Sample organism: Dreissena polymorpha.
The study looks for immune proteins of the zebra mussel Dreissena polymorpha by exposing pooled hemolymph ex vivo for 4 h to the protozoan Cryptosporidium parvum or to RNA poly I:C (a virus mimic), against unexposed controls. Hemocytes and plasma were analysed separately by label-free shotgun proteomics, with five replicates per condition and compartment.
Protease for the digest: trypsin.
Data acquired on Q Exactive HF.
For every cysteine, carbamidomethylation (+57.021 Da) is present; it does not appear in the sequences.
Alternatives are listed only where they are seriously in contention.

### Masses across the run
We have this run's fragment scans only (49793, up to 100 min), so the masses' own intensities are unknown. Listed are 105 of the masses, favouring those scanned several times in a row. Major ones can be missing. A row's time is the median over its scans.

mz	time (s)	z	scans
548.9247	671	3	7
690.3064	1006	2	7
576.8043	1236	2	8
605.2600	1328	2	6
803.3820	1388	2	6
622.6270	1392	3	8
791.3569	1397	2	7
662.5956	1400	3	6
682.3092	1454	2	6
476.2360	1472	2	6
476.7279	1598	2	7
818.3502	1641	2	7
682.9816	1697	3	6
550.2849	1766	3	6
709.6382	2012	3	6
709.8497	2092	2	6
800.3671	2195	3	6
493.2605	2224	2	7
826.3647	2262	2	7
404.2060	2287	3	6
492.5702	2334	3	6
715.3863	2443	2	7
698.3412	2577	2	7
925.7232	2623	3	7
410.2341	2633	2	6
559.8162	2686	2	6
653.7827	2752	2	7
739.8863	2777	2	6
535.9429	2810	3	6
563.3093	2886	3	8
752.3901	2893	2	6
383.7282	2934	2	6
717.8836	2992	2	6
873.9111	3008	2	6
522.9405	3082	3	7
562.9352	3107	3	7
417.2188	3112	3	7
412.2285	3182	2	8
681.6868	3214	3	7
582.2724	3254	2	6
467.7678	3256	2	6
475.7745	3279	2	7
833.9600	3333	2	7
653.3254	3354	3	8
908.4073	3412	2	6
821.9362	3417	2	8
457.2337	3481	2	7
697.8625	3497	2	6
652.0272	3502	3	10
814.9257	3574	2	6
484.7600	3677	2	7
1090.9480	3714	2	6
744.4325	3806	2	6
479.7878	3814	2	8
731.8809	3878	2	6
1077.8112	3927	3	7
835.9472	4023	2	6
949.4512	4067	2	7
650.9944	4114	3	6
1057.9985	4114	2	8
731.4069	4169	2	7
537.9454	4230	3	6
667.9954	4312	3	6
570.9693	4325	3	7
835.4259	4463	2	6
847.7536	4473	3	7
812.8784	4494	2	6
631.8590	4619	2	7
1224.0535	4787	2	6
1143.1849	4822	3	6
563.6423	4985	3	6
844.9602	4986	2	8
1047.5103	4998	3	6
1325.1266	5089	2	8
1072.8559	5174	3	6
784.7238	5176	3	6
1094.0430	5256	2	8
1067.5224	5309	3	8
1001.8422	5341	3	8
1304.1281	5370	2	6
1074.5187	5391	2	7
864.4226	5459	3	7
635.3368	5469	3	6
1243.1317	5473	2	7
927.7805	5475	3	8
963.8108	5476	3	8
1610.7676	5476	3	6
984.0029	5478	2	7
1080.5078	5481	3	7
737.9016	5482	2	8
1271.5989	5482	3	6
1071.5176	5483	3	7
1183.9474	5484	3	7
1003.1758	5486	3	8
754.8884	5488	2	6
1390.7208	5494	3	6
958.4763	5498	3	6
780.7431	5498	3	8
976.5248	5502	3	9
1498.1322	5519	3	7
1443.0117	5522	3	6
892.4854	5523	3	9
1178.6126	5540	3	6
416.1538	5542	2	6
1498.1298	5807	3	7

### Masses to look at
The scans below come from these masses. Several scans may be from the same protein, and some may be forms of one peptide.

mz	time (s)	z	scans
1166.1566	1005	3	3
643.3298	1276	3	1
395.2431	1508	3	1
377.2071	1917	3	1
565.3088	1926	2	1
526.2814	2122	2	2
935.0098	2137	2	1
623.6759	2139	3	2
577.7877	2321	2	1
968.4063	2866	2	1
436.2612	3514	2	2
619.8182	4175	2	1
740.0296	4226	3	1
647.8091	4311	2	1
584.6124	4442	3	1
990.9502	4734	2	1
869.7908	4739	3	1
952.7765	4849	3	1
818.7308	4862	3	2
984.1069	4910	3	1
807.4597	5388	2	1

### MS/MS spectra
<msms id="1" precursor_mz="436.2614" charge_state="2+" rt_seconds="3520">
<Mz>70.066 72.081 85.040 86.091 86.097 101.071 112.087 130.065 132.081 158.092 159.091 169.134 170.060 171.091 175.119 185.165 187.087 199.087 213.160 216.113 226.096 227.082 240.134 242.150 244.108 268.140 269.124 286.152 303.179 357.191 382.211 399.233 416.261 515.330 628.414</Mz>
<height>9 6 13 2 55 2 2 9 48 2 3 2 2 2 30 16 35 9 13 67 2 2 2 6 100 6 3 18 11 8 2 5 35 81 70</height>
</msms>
Ions assigned: 175.119: y1; 303.179: y2; 416.261: y3; 515.330: y4; 628.414: y5; 244.108: b2; 357.191: b3; 158.092: y1-NH3; 286.152: y2-NH3; 399.233: y3-NH3; 226.096: b2-H2O; 216.113: a2; 185.165: int. IV-CO; 213.160: int. IV; 242.150: int. IQ; 72.081: immonium V; 86.097: immonium L/I; 101.071: immonium Q; 112.087: immonium R-NH3; 159.091: immonium W
ID: GWIVIQR (strong)
Source protein: Fibrinogen C-terminal domain-containing protein (DPMN_184954, A0A9D4I8B6)

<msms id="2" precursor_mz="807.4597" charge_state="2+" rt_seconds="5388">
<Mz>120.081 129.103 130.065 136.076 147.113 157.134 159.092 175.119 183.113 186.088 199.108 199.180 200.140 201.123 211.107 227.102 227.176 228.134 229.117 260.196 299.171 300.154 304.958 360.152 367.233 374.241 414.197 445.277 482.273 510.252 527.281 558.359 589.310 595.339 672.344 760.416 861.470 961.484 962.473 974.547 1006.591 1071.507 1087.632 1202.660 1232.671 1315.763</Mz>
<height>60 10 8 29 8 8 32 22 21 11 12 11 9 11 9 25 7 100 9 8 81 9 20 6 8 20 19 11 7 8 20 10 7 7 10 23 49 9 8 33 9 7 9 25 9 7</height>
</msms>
Ions assigned: 147.113: y1; 260.196: y2; 374.241: y3; 445.277: y4; 558.359: y5; 760.416: y7; 861.470: y8; 974.547: y9; 1087.632: y10; 1202.660: y11; 228.134: b2; 299.171: b3; 527.281: b5; 129.103: y1-H2O; 211.107: b2-NH3; 510.252: b5-NH3; 200.140: a2; 186.088: int. NA; 199.180: int. LI-CO; 201.123: int. LD-CO; 227.176: int. LI; 229.117: int. LD; 300.154: int. ALD; 414.197: int. NALD
ID: LNALDLITSDIANLK (very strong)
Source protein: a variant or close relative of Fibrinogen C-terminal domain-containing protein (DPMN_184954, A0A9D4I8B6)

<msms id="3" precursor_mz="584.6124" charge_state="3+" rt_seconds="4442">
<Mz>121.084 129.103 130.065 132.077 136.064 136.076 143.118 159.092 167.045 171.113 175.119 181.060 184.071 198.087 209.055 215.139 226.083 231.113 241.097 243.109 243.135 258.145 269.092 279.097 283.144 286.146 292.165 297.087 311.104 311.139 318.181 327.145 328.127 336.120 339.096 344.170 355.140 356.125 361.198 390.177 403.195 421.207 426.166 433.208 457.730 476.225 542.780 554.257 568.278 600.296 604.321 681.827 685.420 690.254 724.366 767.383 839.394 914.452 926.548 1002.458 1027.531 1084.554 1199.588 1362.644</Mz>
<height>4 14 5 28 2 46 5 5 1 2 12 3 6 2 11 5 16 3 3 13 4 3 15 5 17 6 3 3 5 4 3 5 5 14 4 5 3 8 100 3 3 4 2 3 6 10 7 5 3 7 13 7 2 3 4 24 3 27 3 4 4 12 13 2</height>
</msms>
Ions assigned: 175.119: y1; 361.198: y2; 476.225: y3; 604.321: y4; 767.383: y5; 914.452: y6; 457.730: y6++; 1027.531: y7; 1084.554: y8; 542.780: y8++; 1199.588: y9; 600.296: y9++; 1362.644: y10; 681.827: y10++; 243.109: b2; 390.177: b3; 344.170: y2-NH3; 226.083: b2-NH3; 143.118: int. GL-CO; 171.113: int. GL; 279.097: int. YD; 283.144: int. FY-CO; 292.165: int. YK; 311.139: int. FY; 318.181: int. GLF; 336.120: int. YDG; 426.166: int. FYD; 433.208: int. DGLF; 554.257: int. FYKD; 136.076: immonium Y; 159.092: immonium W
ID: NQFYDGLFYKDWR (very strong)
Source protein: Fibrinogen C-terminal domain-containing protein (DPMN_129873, A0A9D4H9W5)

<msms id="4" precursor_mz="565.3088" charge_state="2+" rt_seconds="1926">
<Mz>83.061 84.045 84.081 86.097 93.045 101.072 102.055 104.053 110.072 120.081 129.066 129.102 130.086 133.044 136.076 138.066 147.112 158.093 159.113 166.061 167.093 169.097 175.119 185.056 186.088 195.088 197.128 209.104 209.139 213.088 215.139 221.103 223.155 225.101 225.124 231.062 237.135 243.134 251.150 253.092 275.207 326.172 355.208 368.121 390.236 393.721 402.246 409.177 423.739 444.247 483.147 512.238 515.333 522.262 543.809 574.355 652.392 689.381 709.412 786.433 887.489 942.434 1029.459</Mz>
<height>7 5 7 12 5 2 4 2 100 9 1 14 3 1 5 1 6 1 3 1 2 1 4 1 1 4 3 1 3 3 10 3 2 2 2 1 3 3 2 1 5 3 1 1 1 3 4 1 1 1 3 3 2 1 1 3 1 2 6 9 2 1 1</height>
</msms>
Ions assigned: 147.112: y1; 275.207: y2; 390.236: y3; 574.355: y5; 689.381: y6; 786.433: y7; 393.721: y7++; 887.489: y8; 444.247: y8++; 243.134: b2; 129.102: y1-H2O; 130.086: y1-NH3; 225.124: b2-H2O; 326.172: b3-H2O; 102.055: a1; 215.139: a2; 512.238: int. PDLAD; 84.045: immonium E-H2O; 84.081: immonium K-NH3; 86.097: immonium L/I
ID: ELTPDLADKK (very strong)
Source protein: Aspartate--tRNA ligase, cytoplasmic (DPMN_074193, A0A9D3YEV3)

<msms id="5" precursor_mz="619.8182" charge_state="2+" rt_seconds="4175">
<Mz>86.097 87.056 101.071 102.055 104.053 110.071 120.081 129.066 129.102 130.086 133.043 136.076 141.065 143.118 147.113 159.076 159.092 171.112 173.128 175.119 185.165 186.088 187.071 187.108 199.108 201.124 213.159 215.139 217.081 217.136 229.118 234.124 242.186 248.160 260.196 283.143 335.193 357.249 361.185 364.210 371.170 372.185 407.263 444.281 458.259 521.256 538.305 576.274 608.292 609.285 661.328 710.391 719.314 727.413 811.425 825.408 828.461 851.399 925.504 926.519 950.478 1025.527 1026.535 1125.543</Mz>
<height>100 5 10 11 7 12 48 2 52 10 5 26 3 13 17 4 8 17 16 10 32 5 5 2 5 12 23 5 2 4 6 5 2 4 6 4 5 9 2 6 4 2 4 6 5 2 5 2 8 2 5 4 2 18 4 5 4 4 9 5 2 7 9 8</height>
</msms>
Ions assigned: 147.113: y1; 260.196: y2; 407.263: y3; 538.305: y4; 811.425: y6; 1125.543: y9; 171.112: b2; 129.102: y1-H2O; 130.086: y1-NH3; 242.186: y2-H2O; 143.118: a2; 86.097: immonium L/I; 101.071: immonium Q; 102.055: immonium E; 104.053: immonium M; 120.081: immonium F; 133.043: immonium C(cam)
ID: IGEQCIMFLK (very strong)
Source protein: Uncharacterized protein (DPMN_004159, A0A9D4MQS8)

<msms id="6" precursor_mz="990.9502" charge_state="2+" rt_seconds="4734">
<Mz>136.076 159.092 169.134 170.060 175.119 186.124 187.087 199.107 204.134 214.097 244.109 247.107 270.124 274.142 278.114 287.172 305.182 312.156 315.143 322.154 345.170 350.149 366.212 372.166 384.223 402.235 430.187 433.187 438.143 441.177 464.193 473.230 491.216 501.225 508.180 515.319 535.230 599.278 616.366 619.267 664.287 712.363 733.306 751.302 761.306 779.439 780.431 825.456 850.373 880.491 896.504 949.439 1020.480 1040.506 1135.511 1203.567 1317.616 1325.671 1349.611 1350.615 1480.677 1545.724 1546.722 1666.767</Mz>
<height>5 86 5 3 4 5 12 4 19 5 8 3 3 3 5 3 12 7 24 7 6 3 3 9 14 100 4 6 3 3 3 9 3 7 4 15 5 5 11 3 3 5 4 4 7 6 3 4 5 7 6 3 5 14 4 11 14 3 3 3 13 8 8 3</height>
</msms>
Ions assigned: 204.134: y2; 305.182: y3; 402.235: y4; 515.319: y5; 616.366: y6; 1040.506: y9; 1203.567: y10; 1317.616: y11; 1480.677: y12; 1666.767: y13; 315.143: b3; 501.225: b4; 664.287: b5; 186.124: y2-H2O; 287.172: y3-H2O; 384.223: y4-H2O; 761.306: b6-NH3; 473.230: a4; 199.107: int. PT; 244.109: int. GW; 278.114: int. YN; 322.154: int. WY-CO; 350.149: int. WY; 430.187: int. GWW; 438.143: int. NYC; 441.177: int. YNY; 464.193: int. WYN; 136.076: immonium Y; 159.092: immonium W
ID: AGWWYNYCTYTLPTGK (very strong)
Source protein: Fibrinogen C-terminal domain-containing protein (DPMN_129865, A0A9D4H1Y3)

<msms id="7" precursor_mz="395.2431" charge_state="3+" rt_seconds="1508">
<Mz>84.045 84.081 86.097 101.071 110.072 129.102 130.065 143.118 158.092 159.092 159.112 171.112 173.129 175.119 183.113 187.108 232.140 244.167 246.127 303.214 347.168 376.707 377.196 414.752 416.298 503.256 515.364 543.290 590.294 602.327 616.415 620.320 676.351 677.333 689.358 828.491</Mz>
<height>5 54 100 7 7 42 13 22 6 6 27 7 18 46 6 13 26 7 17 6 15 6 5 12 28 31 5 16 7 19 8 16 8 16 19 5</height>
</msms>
Ions assigned: 175.119: y1; 303.214: y2; 416.298: y3; 515.364: y4; 616.415: y5; 828.491: y7; 414.752: y7++; 158.092: y1-NH3; 84.081: immonium K-NH3; 86.097: immonium L/I
ID: KLNPDTVIKR (very strong)
Source protein: Peptidase C14 caspase domain-containing protein (DPMN_178169, A0A9D4IIF4)

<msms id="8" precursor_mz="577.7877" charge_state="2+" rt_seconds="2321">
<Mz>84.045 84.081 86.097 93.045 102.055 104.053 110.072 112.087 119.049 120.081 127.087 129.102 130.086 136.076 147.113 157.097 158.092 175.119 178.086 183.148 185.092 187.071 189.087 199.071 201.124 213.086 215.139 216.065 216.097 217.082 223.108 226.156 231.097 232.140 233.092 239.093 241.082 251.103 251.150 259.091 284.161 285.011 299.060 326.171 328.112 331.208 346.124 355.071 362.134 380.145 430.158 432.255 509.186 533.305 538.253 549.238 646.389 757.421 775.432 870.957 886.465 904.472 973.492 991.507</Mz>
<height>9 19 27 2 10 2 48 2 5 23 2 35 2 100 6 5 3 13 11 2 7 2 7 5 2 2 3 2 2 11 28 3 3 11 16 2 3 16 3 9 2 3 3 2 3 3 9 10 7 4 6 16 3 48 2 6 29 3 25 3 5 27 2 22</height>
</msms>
Ions assigned: 175.119: y1; 232.140: y2; 331.208: y3; 432.255: y4; 533.305: y5; 646.389: y6; 775.432: y7; 904.472: y8; 991.507: y9; 251.103: b2; 380.145: b3; 509.186: b4; 158.092: y1-NH3; 757.421: y7-H2O; 886.465: y8-H2O; 973.492: y9-H2O; 233.092: b2-H2O; 362.134: b3-H2O; 223.108: a2; 129.102: int. VG-CO; 157.097: int. VG; 189.087: int. SE-CO; 199.071: int. SE-H2O; 201.124: int. TV; 215.139: int. IT; 217.082: int. SE; 231.097: int. EE-CO; 241.082: int. EE-H2O; 259.091: int. EE; 328.112: int. SEE-H2O; 346.124: int. SEE; 84.045: immonium E-H2O; 86.097: immonium L/I; 102.055: immonium E; 112.087: immonium R-NH3; 136.076: immonium Y
ID: YSEEITTVGR (very strong)
Source protein: Aspartate--tRNA ligase, cytoplasmic (DPMN_074193, A0A9D3YEV3)

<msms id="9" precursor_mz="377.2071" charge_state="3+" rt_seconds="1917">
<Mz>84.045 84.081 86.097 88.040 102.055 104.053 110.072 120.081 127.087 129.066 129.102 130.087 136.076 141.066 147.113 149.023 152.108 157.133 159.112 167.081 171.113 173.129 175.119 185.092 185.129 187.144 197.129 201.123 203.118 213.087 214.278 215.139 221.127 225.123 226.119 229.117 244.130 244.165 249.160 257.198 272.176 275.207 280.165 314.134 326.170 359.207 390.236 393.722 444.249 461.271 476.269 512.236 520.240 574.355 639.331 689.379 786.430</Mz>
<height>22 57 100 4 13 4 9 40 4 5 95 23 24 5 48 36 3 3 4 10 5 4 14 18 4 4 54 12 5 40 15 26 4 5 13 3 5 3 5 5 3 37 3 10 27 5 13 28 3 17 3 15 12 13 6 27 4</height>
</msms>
Same neutral mass as scan 4, in a different charge state and at about the same time. The peaks in common include that scan's y1, y2, y3, y5, y6, y7, y7++ and y8++.
Ions assigned: 147.113: y1; 275.207: y2; 390.236: y3; 461.271: y4; 574.355: y5; 689.379: y6; 786.430: y7; 393.722: y7++; 444.249: y8++; 129.102: y1-H2O; 130.087: y1-NH3; 257.198: y2-H2O; 225.123: b2-H2O; 326.170: b3-H2O; 102.055: a1; 215.139: a2; 314.134: int. TPD; 512.236: int. PDLAD; 84.045: immonium E-H2O; 84.081: immonium K-NH3; 86.097: immonium L/I; 88.040: immonium D
ID: ELTPDLADKK (very strong)
Source protein: Aspartate--tRNA ligase, cytoplasmic (DPMN_074193, A0A9D3YEV3)

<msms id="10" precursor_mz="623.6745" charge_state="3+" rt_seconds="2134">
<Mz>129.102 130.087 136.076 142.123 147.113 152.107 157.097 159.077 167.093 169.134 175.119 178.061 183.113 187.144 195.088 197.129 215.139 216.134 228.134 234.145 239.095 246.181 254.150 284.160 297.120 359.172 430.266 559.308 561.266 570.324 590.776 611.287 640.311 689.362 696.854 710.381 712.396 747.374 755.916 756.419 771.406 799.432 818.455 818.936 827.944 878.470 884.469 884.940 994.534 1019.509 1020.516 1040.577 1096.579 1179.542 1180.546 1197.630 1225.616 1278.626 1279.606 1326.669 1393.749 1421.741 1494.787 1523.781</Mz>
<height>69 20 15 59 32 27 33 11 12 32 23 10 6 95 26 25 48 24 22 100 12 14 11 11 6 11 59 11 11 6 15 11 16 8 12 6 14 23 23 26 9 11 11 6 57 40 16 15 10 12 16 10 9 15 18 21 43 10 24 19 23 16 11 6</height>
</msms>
Ions assigned: 147.113: y1; 234.145: y2; 430.266: y4; 559.308: y5; 884.469: y8; 1040.577: y9; 570.324: y10++; 712.396: y13++; 755.916: y14++; 799.432: y15++; 827.944: y16++; 878.470: y17++; 215.139: b2; 129.102: y1-H2O; 130.087: y1-NH3; 216.134: y2-H2O; 818.936: y16-H2O++; 197.129: b2-H2O; 254.150: b3-H2O; 1421.741: b14-H2O; 187.144: a2; 159.077: int. TG; 284.160: int. PVS; 756.419: y14++ isotope
ID: LTGSSGQVVRPVEEPVSK (very strong)
Source protein: Fibrinogen C-terminal domain-containing protein (DPMN_184954, A0A9D4I8B6)
Looks chimeric with: VGAFTIVCSDKKEQER [z=3] - 157.097: b2; 175.119: y1; 228.134: b3; 561.266: y4; 689.362: y5; 1019.509: y8; 1179.542: y9

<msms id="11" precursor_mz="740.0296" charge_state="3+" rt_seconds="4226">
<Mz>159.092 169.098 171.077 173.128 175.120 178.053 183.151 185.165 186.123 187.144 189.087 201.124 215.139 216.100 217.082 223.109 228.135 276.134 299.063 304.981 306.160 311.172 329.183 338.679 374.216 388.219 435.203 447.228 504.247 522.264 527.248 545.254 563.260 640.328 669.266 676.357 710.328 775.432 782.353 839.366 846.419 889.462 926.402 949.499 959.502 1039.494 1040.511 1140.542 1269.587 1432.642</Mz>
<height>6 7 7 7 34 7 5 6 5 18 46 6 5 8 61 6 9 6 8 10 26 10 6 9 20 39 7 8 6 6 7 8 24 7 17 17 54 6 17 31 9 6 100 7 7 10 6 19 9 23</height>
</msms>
Ions assigned: 175.120: y1; 306.160: y2; 435.203: y3; 563.260: y4; 710.328: y5; 839.366: y6; 926.402: y7; 1039.494: y8; 1140.542: y9; 1269.587: y10; 1432.642: y11; 217.082: b2; 545.254: b5; 949.499: b8; 527.248: b5-H2O; 640.328: b6-H2O; 189.087: a2; 173.128: int. IS-CO; 187.144: int. TI-CO; 201.124: int. IS; 215.139: int. TI; 216.100: int. NT; 228.135: int. IN; 276.134: int. FQ; 311.172: int. INT-H2O; 329.183: int. INT
ID: SEINTIKYETISEFQEMR (very strong)
Source protein: Fibrinogen C-terminal domain-containing protein (DPMN_184954, A0A9D4I8B6)

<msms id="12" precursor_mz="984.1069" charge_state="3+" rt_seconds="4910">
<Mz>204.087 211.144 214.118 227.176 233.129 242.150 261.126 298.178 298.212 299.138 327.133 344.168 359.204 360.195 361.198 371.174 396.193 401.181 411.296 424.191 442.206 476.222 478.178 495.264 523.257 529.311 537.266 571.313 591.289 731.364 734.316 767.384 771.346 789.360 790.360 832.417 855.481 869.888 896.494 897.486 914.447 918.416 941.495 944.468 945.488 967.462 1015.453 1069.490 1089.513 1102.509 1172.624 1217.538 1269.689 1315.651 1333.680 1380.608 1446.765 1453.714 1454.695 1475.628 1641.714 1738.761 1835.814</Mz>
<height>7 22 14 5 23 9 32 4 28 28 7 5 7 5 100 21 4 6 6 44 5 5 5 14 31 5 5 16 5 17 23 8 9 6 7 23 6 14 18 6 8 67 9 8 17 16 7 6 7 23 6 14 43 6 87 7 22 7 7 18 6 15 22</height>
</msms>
Ions assigned: 361.198: y2; 476.222: y3; 767.384: y5; 914.447: y6; 523.257: y7++; 1102.509: y8; 1217.538: y9; 1380.608: y10; 1641.714: y13; 1738.761: y14; 869.888: y14++; 1835.814: y15; 918.416: y15++; 327.133: b2; 424.191: b3; 537.266: b4; 344.168: y2-NH3; 299.138: a2; 396.193: a3; 211.144: int. PL; 371.174: int. PLC; 478.178: int. CGPY
ID: YYPLCGPYTPPGGFYDGMFYKDWR (very strong)
Source protein: Fibrinogen C-terminal domain-containing protein (DPMN_129865, A0A9D4H1Y3)

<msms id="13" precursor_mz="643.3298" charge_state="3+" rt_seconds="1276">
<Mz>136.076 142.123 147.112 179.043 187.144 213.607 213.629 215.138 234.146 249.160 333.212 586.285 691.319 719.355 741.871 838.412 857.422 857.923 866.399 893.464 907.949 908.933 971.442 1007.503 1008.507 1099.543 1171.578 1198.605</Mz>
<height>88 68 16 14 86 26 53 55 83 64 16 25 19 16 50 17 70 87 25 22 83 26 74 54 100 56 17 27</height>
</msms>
Ions assigned: 147.112: y1; 234.146: y2; 333.212: y3; 719.355: y6; 971.442: y8; 1099.543: y9; 1198.605: y10; 741.871: y13++; 857.422: y16++; 907.949: y17++; 215.138: b2; 187.144: a2; 857.923: y16++ isotope
ID: ITGSSGQVVKHDEEQVSK (very strong)
Source protein: a variant or close relative of Fibrinogen C-terminal domain-containing protein (DPMN_184954, A0A9D4I8B6)

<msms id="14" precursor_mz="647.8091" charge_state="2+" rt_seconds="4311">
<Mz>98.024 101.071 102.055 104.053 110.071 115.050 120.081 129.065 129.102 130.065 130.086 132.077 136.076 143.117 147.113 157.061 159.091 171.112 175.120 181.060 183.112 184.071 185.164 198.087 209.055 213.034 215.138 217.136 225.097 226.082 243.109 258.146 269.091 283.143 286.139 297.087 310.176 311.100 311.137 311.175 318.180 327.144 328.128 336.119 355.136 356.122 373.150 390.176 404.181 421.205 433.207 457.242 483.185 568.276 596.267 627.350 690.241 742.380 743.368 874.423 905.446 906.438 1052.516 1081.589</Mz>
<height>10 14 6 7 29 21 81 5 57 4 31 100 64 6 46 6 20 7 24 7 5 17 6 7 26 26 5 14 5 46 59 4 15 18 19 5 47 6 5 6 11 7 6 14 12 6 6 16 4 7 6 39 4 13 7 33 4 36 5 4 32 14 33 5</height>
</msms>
Relative to scan 3, the neutral mass is about 457.21 Da lighter. The peaks in common include that scan's b2 and b3. Shifted by that mass: scan 3's y4 to 147.113 (y1 here), y5 to 310.176 (y2 here), y6 to 457.242 (y3 here), y8 to 627.350 (y5 here), y9 to 742.380 (y6 here).
Ions assigned: 147.113: y1; 310.176: y2; 457.242: y3; 627.350: y5; 742.380: y6; 905.446: y7; 1052.516: y8; 243.109: b2; 390.176: b3; 129.102: y1-H2O; 130.086: y1-NH3; 225.097: b2-H2O; 226.082: b2-NH3; 373.150: b3-NH3; 143.117: int. GL-CO; 171.112: int. GL; 283.143: int. FY-CO; 286.139: int. DGL; 311.137: int. FY; 318.180: int. GLF; 336.119: int. YDG; 433.207: int. DGLF; 483.185: int. FYDG; 101.071: immonium Q; 120.081: immonium F; 136.076: immonium Y
ID: NQFYDGLFYK (very strong)
Source protein: Fibrinogen C-terminal domain-containing protein (DPMN_129873, A0A9D4H9W5)

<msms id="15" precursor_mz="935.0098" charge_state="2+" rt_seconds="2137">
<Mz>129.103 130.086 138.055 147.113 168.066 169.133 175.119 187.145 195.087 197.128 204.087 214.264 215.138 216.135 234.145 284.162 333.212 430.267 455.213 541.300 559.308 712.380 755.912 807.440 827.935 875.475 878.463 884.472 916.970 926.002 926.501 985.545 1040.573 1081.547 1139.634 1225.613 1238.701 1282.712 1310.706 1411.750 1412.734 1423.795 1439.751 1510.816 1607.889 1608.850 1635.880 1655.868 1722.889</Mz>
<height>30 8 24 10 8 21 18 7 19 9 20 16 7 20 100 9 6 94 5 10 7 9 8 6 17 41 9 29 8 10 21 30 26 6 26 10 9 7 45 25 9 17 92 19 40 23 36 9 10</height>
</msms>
The same neutral mass as scan 10, at another charge and at about the same time. Recurring here: scan 10's y2, y4, y5, y8, y9, y14++, y16++ and y17++.
Ions assigned: 147.113: y1; 234.145: y2; 333.212: y3; 430.267: y4; 559.308: y5; 884.472: y8; 1040.573: y9; 1139.634: y10; 1238.701: y11; 1423.795: y13; 1510.816: y14; 755.912: y14++; 827.935: y16++; 878.463: y17++; 215.138: b2; 985.545: b10; 1310.706: b13; 1439.751: b14; 1635.880: b16; 1722.889: b17; 129.103: y1-H2O; 130.086: y1-NH3; 216.135: y2-H2O; 541.300: y5-H2O; 197.128: b2-H2O; 187.145: a2; 1282.712: a13; 1411.750: a14; 926.002: prec-H2O++; 926.501: prec-NH3++; 284.162: int. PVS; 455.213: int. PVEE
ID: LTGSSGQVVRPVEEPVSK (very strong)
Source protein: Fibrinogen C-terminal domain-containing protein (DPMN_184954, A0A9D4I8B6)

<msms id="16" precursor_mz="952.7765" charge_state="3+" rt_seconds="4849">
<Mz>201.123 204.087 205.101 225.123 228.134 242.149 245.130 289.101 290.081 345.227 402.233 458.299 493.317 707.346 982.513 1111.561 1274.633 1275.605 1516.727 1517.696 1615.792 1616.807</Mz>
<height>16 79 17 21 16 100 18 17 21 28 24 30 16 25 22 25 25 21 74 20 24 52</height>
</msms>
Ions assigned: 493.317: y4; 982.513: y8; 1111.561: y9; 1274.633: y10; 1516.727: y12; 1615.792: y13; 242.149: b2; 225.123: b2-NH3; 228.134: int. NL; 245.130: int. LM; 290.081: int. CE; 1616.807: y13 isotope
ID: IQYGSCECGAIVNQYENLMMAFKK via the M+2 peak (strong)
Source protein: a variant or close relative of Fibrinogen C-terminal domain-containing protein (DPMN_184954, A0A9D4I8B6)

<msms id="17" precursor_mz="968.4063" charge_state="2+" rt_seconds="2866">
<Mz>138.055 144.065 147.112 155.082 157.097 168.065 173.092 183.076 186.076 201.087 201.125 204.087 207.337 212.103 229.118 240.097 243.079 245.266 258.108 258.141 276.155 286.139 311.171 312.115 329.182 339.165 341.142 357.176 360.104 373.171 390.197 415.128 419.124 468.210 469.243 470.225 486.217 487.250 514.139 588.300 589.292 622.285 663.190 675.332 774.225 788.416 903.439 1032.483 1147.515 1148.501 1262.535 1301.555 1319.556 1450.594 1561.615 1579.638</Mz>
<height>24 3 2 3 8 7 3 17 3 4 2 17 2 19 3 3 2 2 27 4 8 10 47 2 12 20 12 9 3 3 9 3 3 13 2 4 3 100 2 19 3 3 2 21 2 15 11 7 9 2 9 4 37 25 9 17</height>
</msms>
Ions assigned: 147.112: y1; 276.155: y2; 390.197: y3; 487.250: y4; 588.300: y5; 675.332: y6; 788.416: y7; 903.439: y8; 1032.483: y9; 1147.515: y10; 1262.535: y11; 1319.556: y12; 1450.594: y13; 1579.638: y14; 201.087: b2; 258.108: b3; 357.176: b4; 486.217: b5; 258.141: y2-H2O; 373.171: y3-NH3; 469.243: y4-H2O; 470.225: y4-NH3; 1301.555: y12-H2O; 1561.615: y14-H2O; 183.076: b2-H2O; 240.097: b3-H2O; 339.165: b4-H2O; 468.210: b5-H2O; 173.092: a2; 329.182: a4; 157.097: int. GV; 201.125: int. LS; 212.103: int. PN; 229.118: int. VE; 286.139: int. GVE; 360.104: int. DDE; 419.124: int. MGDD
ID: EAGVEMGDDEDLSTPNEK (very strong)
Source protein: Aspartate--tRNA ligase, cytoplasmic (DPMN_074193, A0A9D3YEV3)

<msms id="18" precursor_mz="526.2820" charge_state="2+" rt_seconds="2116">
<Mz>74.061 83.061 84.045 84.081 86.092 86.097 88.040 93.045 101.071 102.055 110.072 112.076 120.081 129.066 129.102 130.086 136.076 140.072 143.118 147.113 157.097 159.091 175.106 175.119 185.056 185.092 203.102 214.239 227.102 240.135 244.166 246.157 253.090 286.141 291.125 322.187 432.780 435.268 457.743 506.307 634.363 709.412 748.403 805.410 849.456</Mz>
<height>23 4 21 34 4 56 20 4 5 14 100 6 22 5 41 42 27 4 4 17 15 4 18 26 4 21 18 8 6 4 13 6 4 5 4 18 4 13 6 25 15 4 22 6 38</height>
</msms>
Ions assigned: 175.119: y1; 322.187: y2; 435.268: y3; 506.307: y4; 634.363: y5; 748.403: y6; 849.456: y7; 203.102: b2; 185.092: b2-H2O; 286.141: b3-H2O; 74.061: a1; 175.106: a2; 84.045: immonium Q-NH3; 86.097: immonium L/I; 101.071: immonium Q; 120.081: immonium F
ID: TTTNQAIFR (very strong)
Source protein: Aspartate--tRNA ligase, cytoplasmic (DPMN_074193, A0A9D3YEV3)

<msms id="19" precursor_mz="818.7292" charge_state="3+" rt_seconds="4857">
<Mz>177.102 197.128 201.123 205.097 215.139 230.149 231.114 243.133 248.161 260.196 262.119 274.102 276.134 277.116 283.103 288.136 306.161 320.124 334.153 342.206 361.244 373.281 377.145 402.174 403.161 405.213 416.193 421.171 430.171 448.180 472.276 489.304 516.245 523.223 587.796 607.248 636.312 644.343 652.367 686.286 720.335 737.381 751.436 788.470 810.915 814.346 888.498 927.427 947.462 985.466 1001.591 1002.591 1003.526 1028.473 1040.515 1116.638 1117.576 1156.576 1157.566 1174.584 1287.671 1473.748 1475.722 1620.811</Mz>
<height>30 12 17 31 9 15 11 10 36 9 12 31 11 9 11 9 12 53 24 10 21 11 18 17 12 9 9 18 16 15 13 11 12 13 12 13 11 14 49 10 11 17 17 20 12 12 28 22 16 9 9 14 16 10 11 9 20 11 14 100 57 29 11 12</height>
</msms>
Ions assigned: 248.161: y2; 361.244: y3; 489.304: y4; 652.367: y5; 751.436: y6; 888.498: y7; 1003.526: y8; 1117.576: y9; 1174.584: y10; 587.796: y10++; 1287.671: y11; 644.343: y11++; 1473.748: y12; 737.381: y12++; 1620.811: y13; 810.915: y13++; 947.462: y16++; 276.134: b3; 448.180: b5; 230.149: y2-H2O; 472.276: y4-NH3; 1156.576: y10-H2O; 1157.566: y10-NH3; 430.171: b5-H2O; 177.102: int. GF-CO; 197.128: int. LT-H2O; 201.123: int. LS; 205.097: int. GF; 215.139: int. LT; 262.119: int. GFG; 274.102: int. SGE; 306.161: int. FW-CO; 320.124: int. FGD; 334.153: int. FW; 377.145: int. GFGD; 405.213: int. YQL; 421.171: int. SGEF
ID: AGFGDLSGEFWLGNDHVYQLTK (very strong)
Source protein: Fibrinogen C-terminal domain-containing protein (DPMN_184954, A0A9D4I8B6)

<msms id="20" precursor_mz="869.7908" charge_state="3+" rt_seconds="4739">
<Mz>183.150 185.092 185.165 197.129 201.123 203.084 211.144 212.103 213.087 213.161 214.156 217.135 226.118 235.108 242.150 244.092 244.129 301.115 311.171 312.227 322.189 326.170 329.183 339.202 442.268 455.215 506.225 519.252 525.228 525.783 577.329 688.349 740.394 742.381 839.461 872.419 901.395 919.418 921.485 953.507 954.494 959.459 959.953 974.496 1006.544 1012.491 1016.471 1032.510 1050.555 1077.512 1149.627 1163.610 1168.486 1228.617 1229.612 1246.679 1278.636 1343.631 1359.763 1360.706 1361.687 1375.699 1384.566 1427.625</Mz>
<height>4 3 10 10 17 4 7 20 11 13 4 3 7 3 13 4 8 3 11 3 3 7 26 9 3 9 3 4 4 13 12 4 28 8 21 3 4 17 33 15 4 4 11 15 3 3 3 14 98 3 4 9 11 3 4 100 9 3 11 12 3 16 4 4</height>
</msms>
Ions assigned: 577.329: y5; 740.394: y6; 839.461: y7; 953.507: y8; 1050.555: y9; 525.783: y9++; 1149.627: y10; 1246.679: y11; 1359.763: y12; 201.123: b2; 329.183: b3; 442.268: b4; 742.381: b7; 311.171: b3-H2O; 872.419: b8-NH3; 183.150: int. IP-CO; 197.129: int. PV; 211.144: int. IP; 212.103: int. PN; 214.156: int. LQ-CO; 242.150: int. LQ; 244.092: int. NE; 244.129: int. DK; 301.115: int. GNE; 506.225: int. FDDK
ID: SLQLGNEFDDKIPVPNVYSTLTR via the M+1 peak (very strong)
Source protein: Peptidase C14 caspase domain-containing protein (DPMN_178169, A0A9D4IIF4)

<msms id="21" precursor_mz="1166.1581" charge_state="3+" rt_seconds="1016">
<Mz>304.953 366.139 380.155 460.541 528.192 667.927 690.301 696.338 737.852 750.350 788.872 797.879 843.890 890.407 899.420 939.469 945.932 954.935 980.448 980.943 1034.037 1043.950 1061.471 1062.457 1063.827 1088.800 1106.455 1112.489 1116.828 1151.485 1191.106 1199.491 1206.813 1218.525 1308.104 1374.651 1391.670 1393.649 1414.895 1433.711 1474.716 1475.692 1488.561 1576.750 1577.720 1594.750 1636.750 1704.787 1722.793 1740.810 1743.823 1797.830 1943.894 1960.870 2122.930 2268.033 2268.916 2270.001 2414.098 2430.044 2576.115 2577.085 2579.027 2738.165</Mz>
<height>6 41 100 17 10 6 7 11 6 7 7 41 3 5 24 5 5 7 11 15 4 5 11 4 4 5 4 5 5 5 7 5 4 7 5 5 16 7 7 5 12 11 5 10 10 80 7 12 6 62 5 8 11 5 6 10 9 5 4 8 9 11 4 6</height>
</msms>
Ions assigned: nothing assigned
ID: unknown

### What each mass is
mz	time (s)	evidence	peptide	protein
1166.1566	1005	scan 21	no label	-
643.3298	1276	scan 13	ITGSSGQVVKHDEEQVSK	a variant or close relative of Fibrinogen C-terminal domain-containing protein (A0A9D4I8B6)
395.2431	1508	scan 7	KLNPDTVIKR	Peptidase C14 caspase domain-containing protein (A0A9D4IIF4)
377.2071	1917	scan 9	ELTPDLADKK	Aspartate--tRNA ligase, cytoplasmic (A0A9D3YEV3)
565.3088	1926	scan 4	ELTPDLADKK	Aspartate--tRNA ligase, cytoplasmic (A0A9D3YEV3)
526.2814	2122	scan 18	TTTNQAIFR	Aspartate--tRNA ligase, cytoplasmic (A0A9D3YEV3)
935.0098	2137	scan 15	LTGSSGQVVRPVEEPVSK	Fibrinogen C-terminal domain-containing protein (A0A9D4I8B6)
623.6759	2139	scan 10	LTGSSGQVVRPVEEPVSK	Fibrinogen C-terminal domain-containing protein (A0A9D4I8B6)
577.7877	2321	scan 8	YSEEITTVGR	Aspartate--tRNA ligase, cytoplasmic (A0A9D3YEV3)
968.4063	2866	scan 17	EAGVEMGDDEDLSTPNEK	Aspartate--tRNA ligase, cytoplasmic (A0A9D3YEV3)
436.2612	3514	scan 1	GWIVIQR	Fibrinogen C-terminal domain-containing protein (A0A9D4I8B6)
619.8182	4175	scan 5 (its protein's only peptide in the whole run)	IGEQCIMFLK	Uncharacterized protein (A0A9D4MQS8) (rests on one peptide)
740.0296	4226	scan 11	SEINTIKYETISEFQEMR	Fibrinogen C-terminal domain-containing protein (A0A9D4I8B6)
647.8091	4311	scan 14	NQFYDGLFYK	Fibrinogen C-terminal domain-containing protein (A0A9D4H9W5)
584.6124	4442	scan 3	NQFYDGLFYKDWR	Fibrinogen C-terminal domain-containing protein (A0A9D4H9W5)
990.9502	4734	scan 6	AGWWYNYCTYTLPTGK	Fibrinogen C-terminal domain-containing protein (A0A9D4H1Y3)
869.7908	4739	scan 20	SLQLGNEFDDKIPVPNVYSTLTR via the M+1 peak	Peptidase C14 caspase domain-containing protein (A0A9D4IIF4)
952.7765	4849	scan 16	IQYGSCECGAIVNQYENLMMAFKK via the M+2 peak	a variant or close relative of Fibrinogen C-terminal domain-containing protein (A0A9D4I8B6)
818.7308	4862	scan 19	AGFGDLSGEFWLGNDHVYQLTK	Fibrinogen C-terminal domain-containing protein (A0A9D4I8B6)
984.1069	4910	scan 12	YYPLCGPYTPPGGFYDGMFYKDWR	Fibrinogen C-terminal domain-containing protein (A0A9D4H1Y3)
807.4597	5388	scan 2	LNALDLITSDIANLK	a variant or close relative of Fibrinogen C-terminal domain-containing protein (A0A9D4I8B6)

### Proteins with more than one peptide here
- Scans 1, 2, 10, 11, 13, 15, 16 and 19: 7 peptides of Fibrinogen C-terminal domain-containing protein (DPMN_184954, A0A9D4I8B6) or of its close relatives.
- Scans 3 and 14: 2 peptides of Fibrinogen C-terminal domain-containing protein (DPMN_129873, A0A9D4H9W5). These scans cover residues 93-105 of its 121 residues.
- Scans 4, 8, 9, 17 and 18: 4 peptides of Aspartate--tRNA ligase, cytoplasmic (DPMN_074193, A0A9D3YEV3). These scans cover residues 77-86, 214-222, 346-355 and 382-399 of its 526 residues.
- Scans 6 and 12: 2 peptides of Fibrinogen C-terminal domain-containing protein (DPMN_129865, A0A9D4H1Y3). These scans cover residues 212-251 of its 267 residues.
- Scans 7 and 20: 2 peptides of Peptidase C14 caspase domain-containing protein (DPMN_178169, A0A9D4IIF4). These scans cover residues 72-81 and 285-307 of its 312 residues.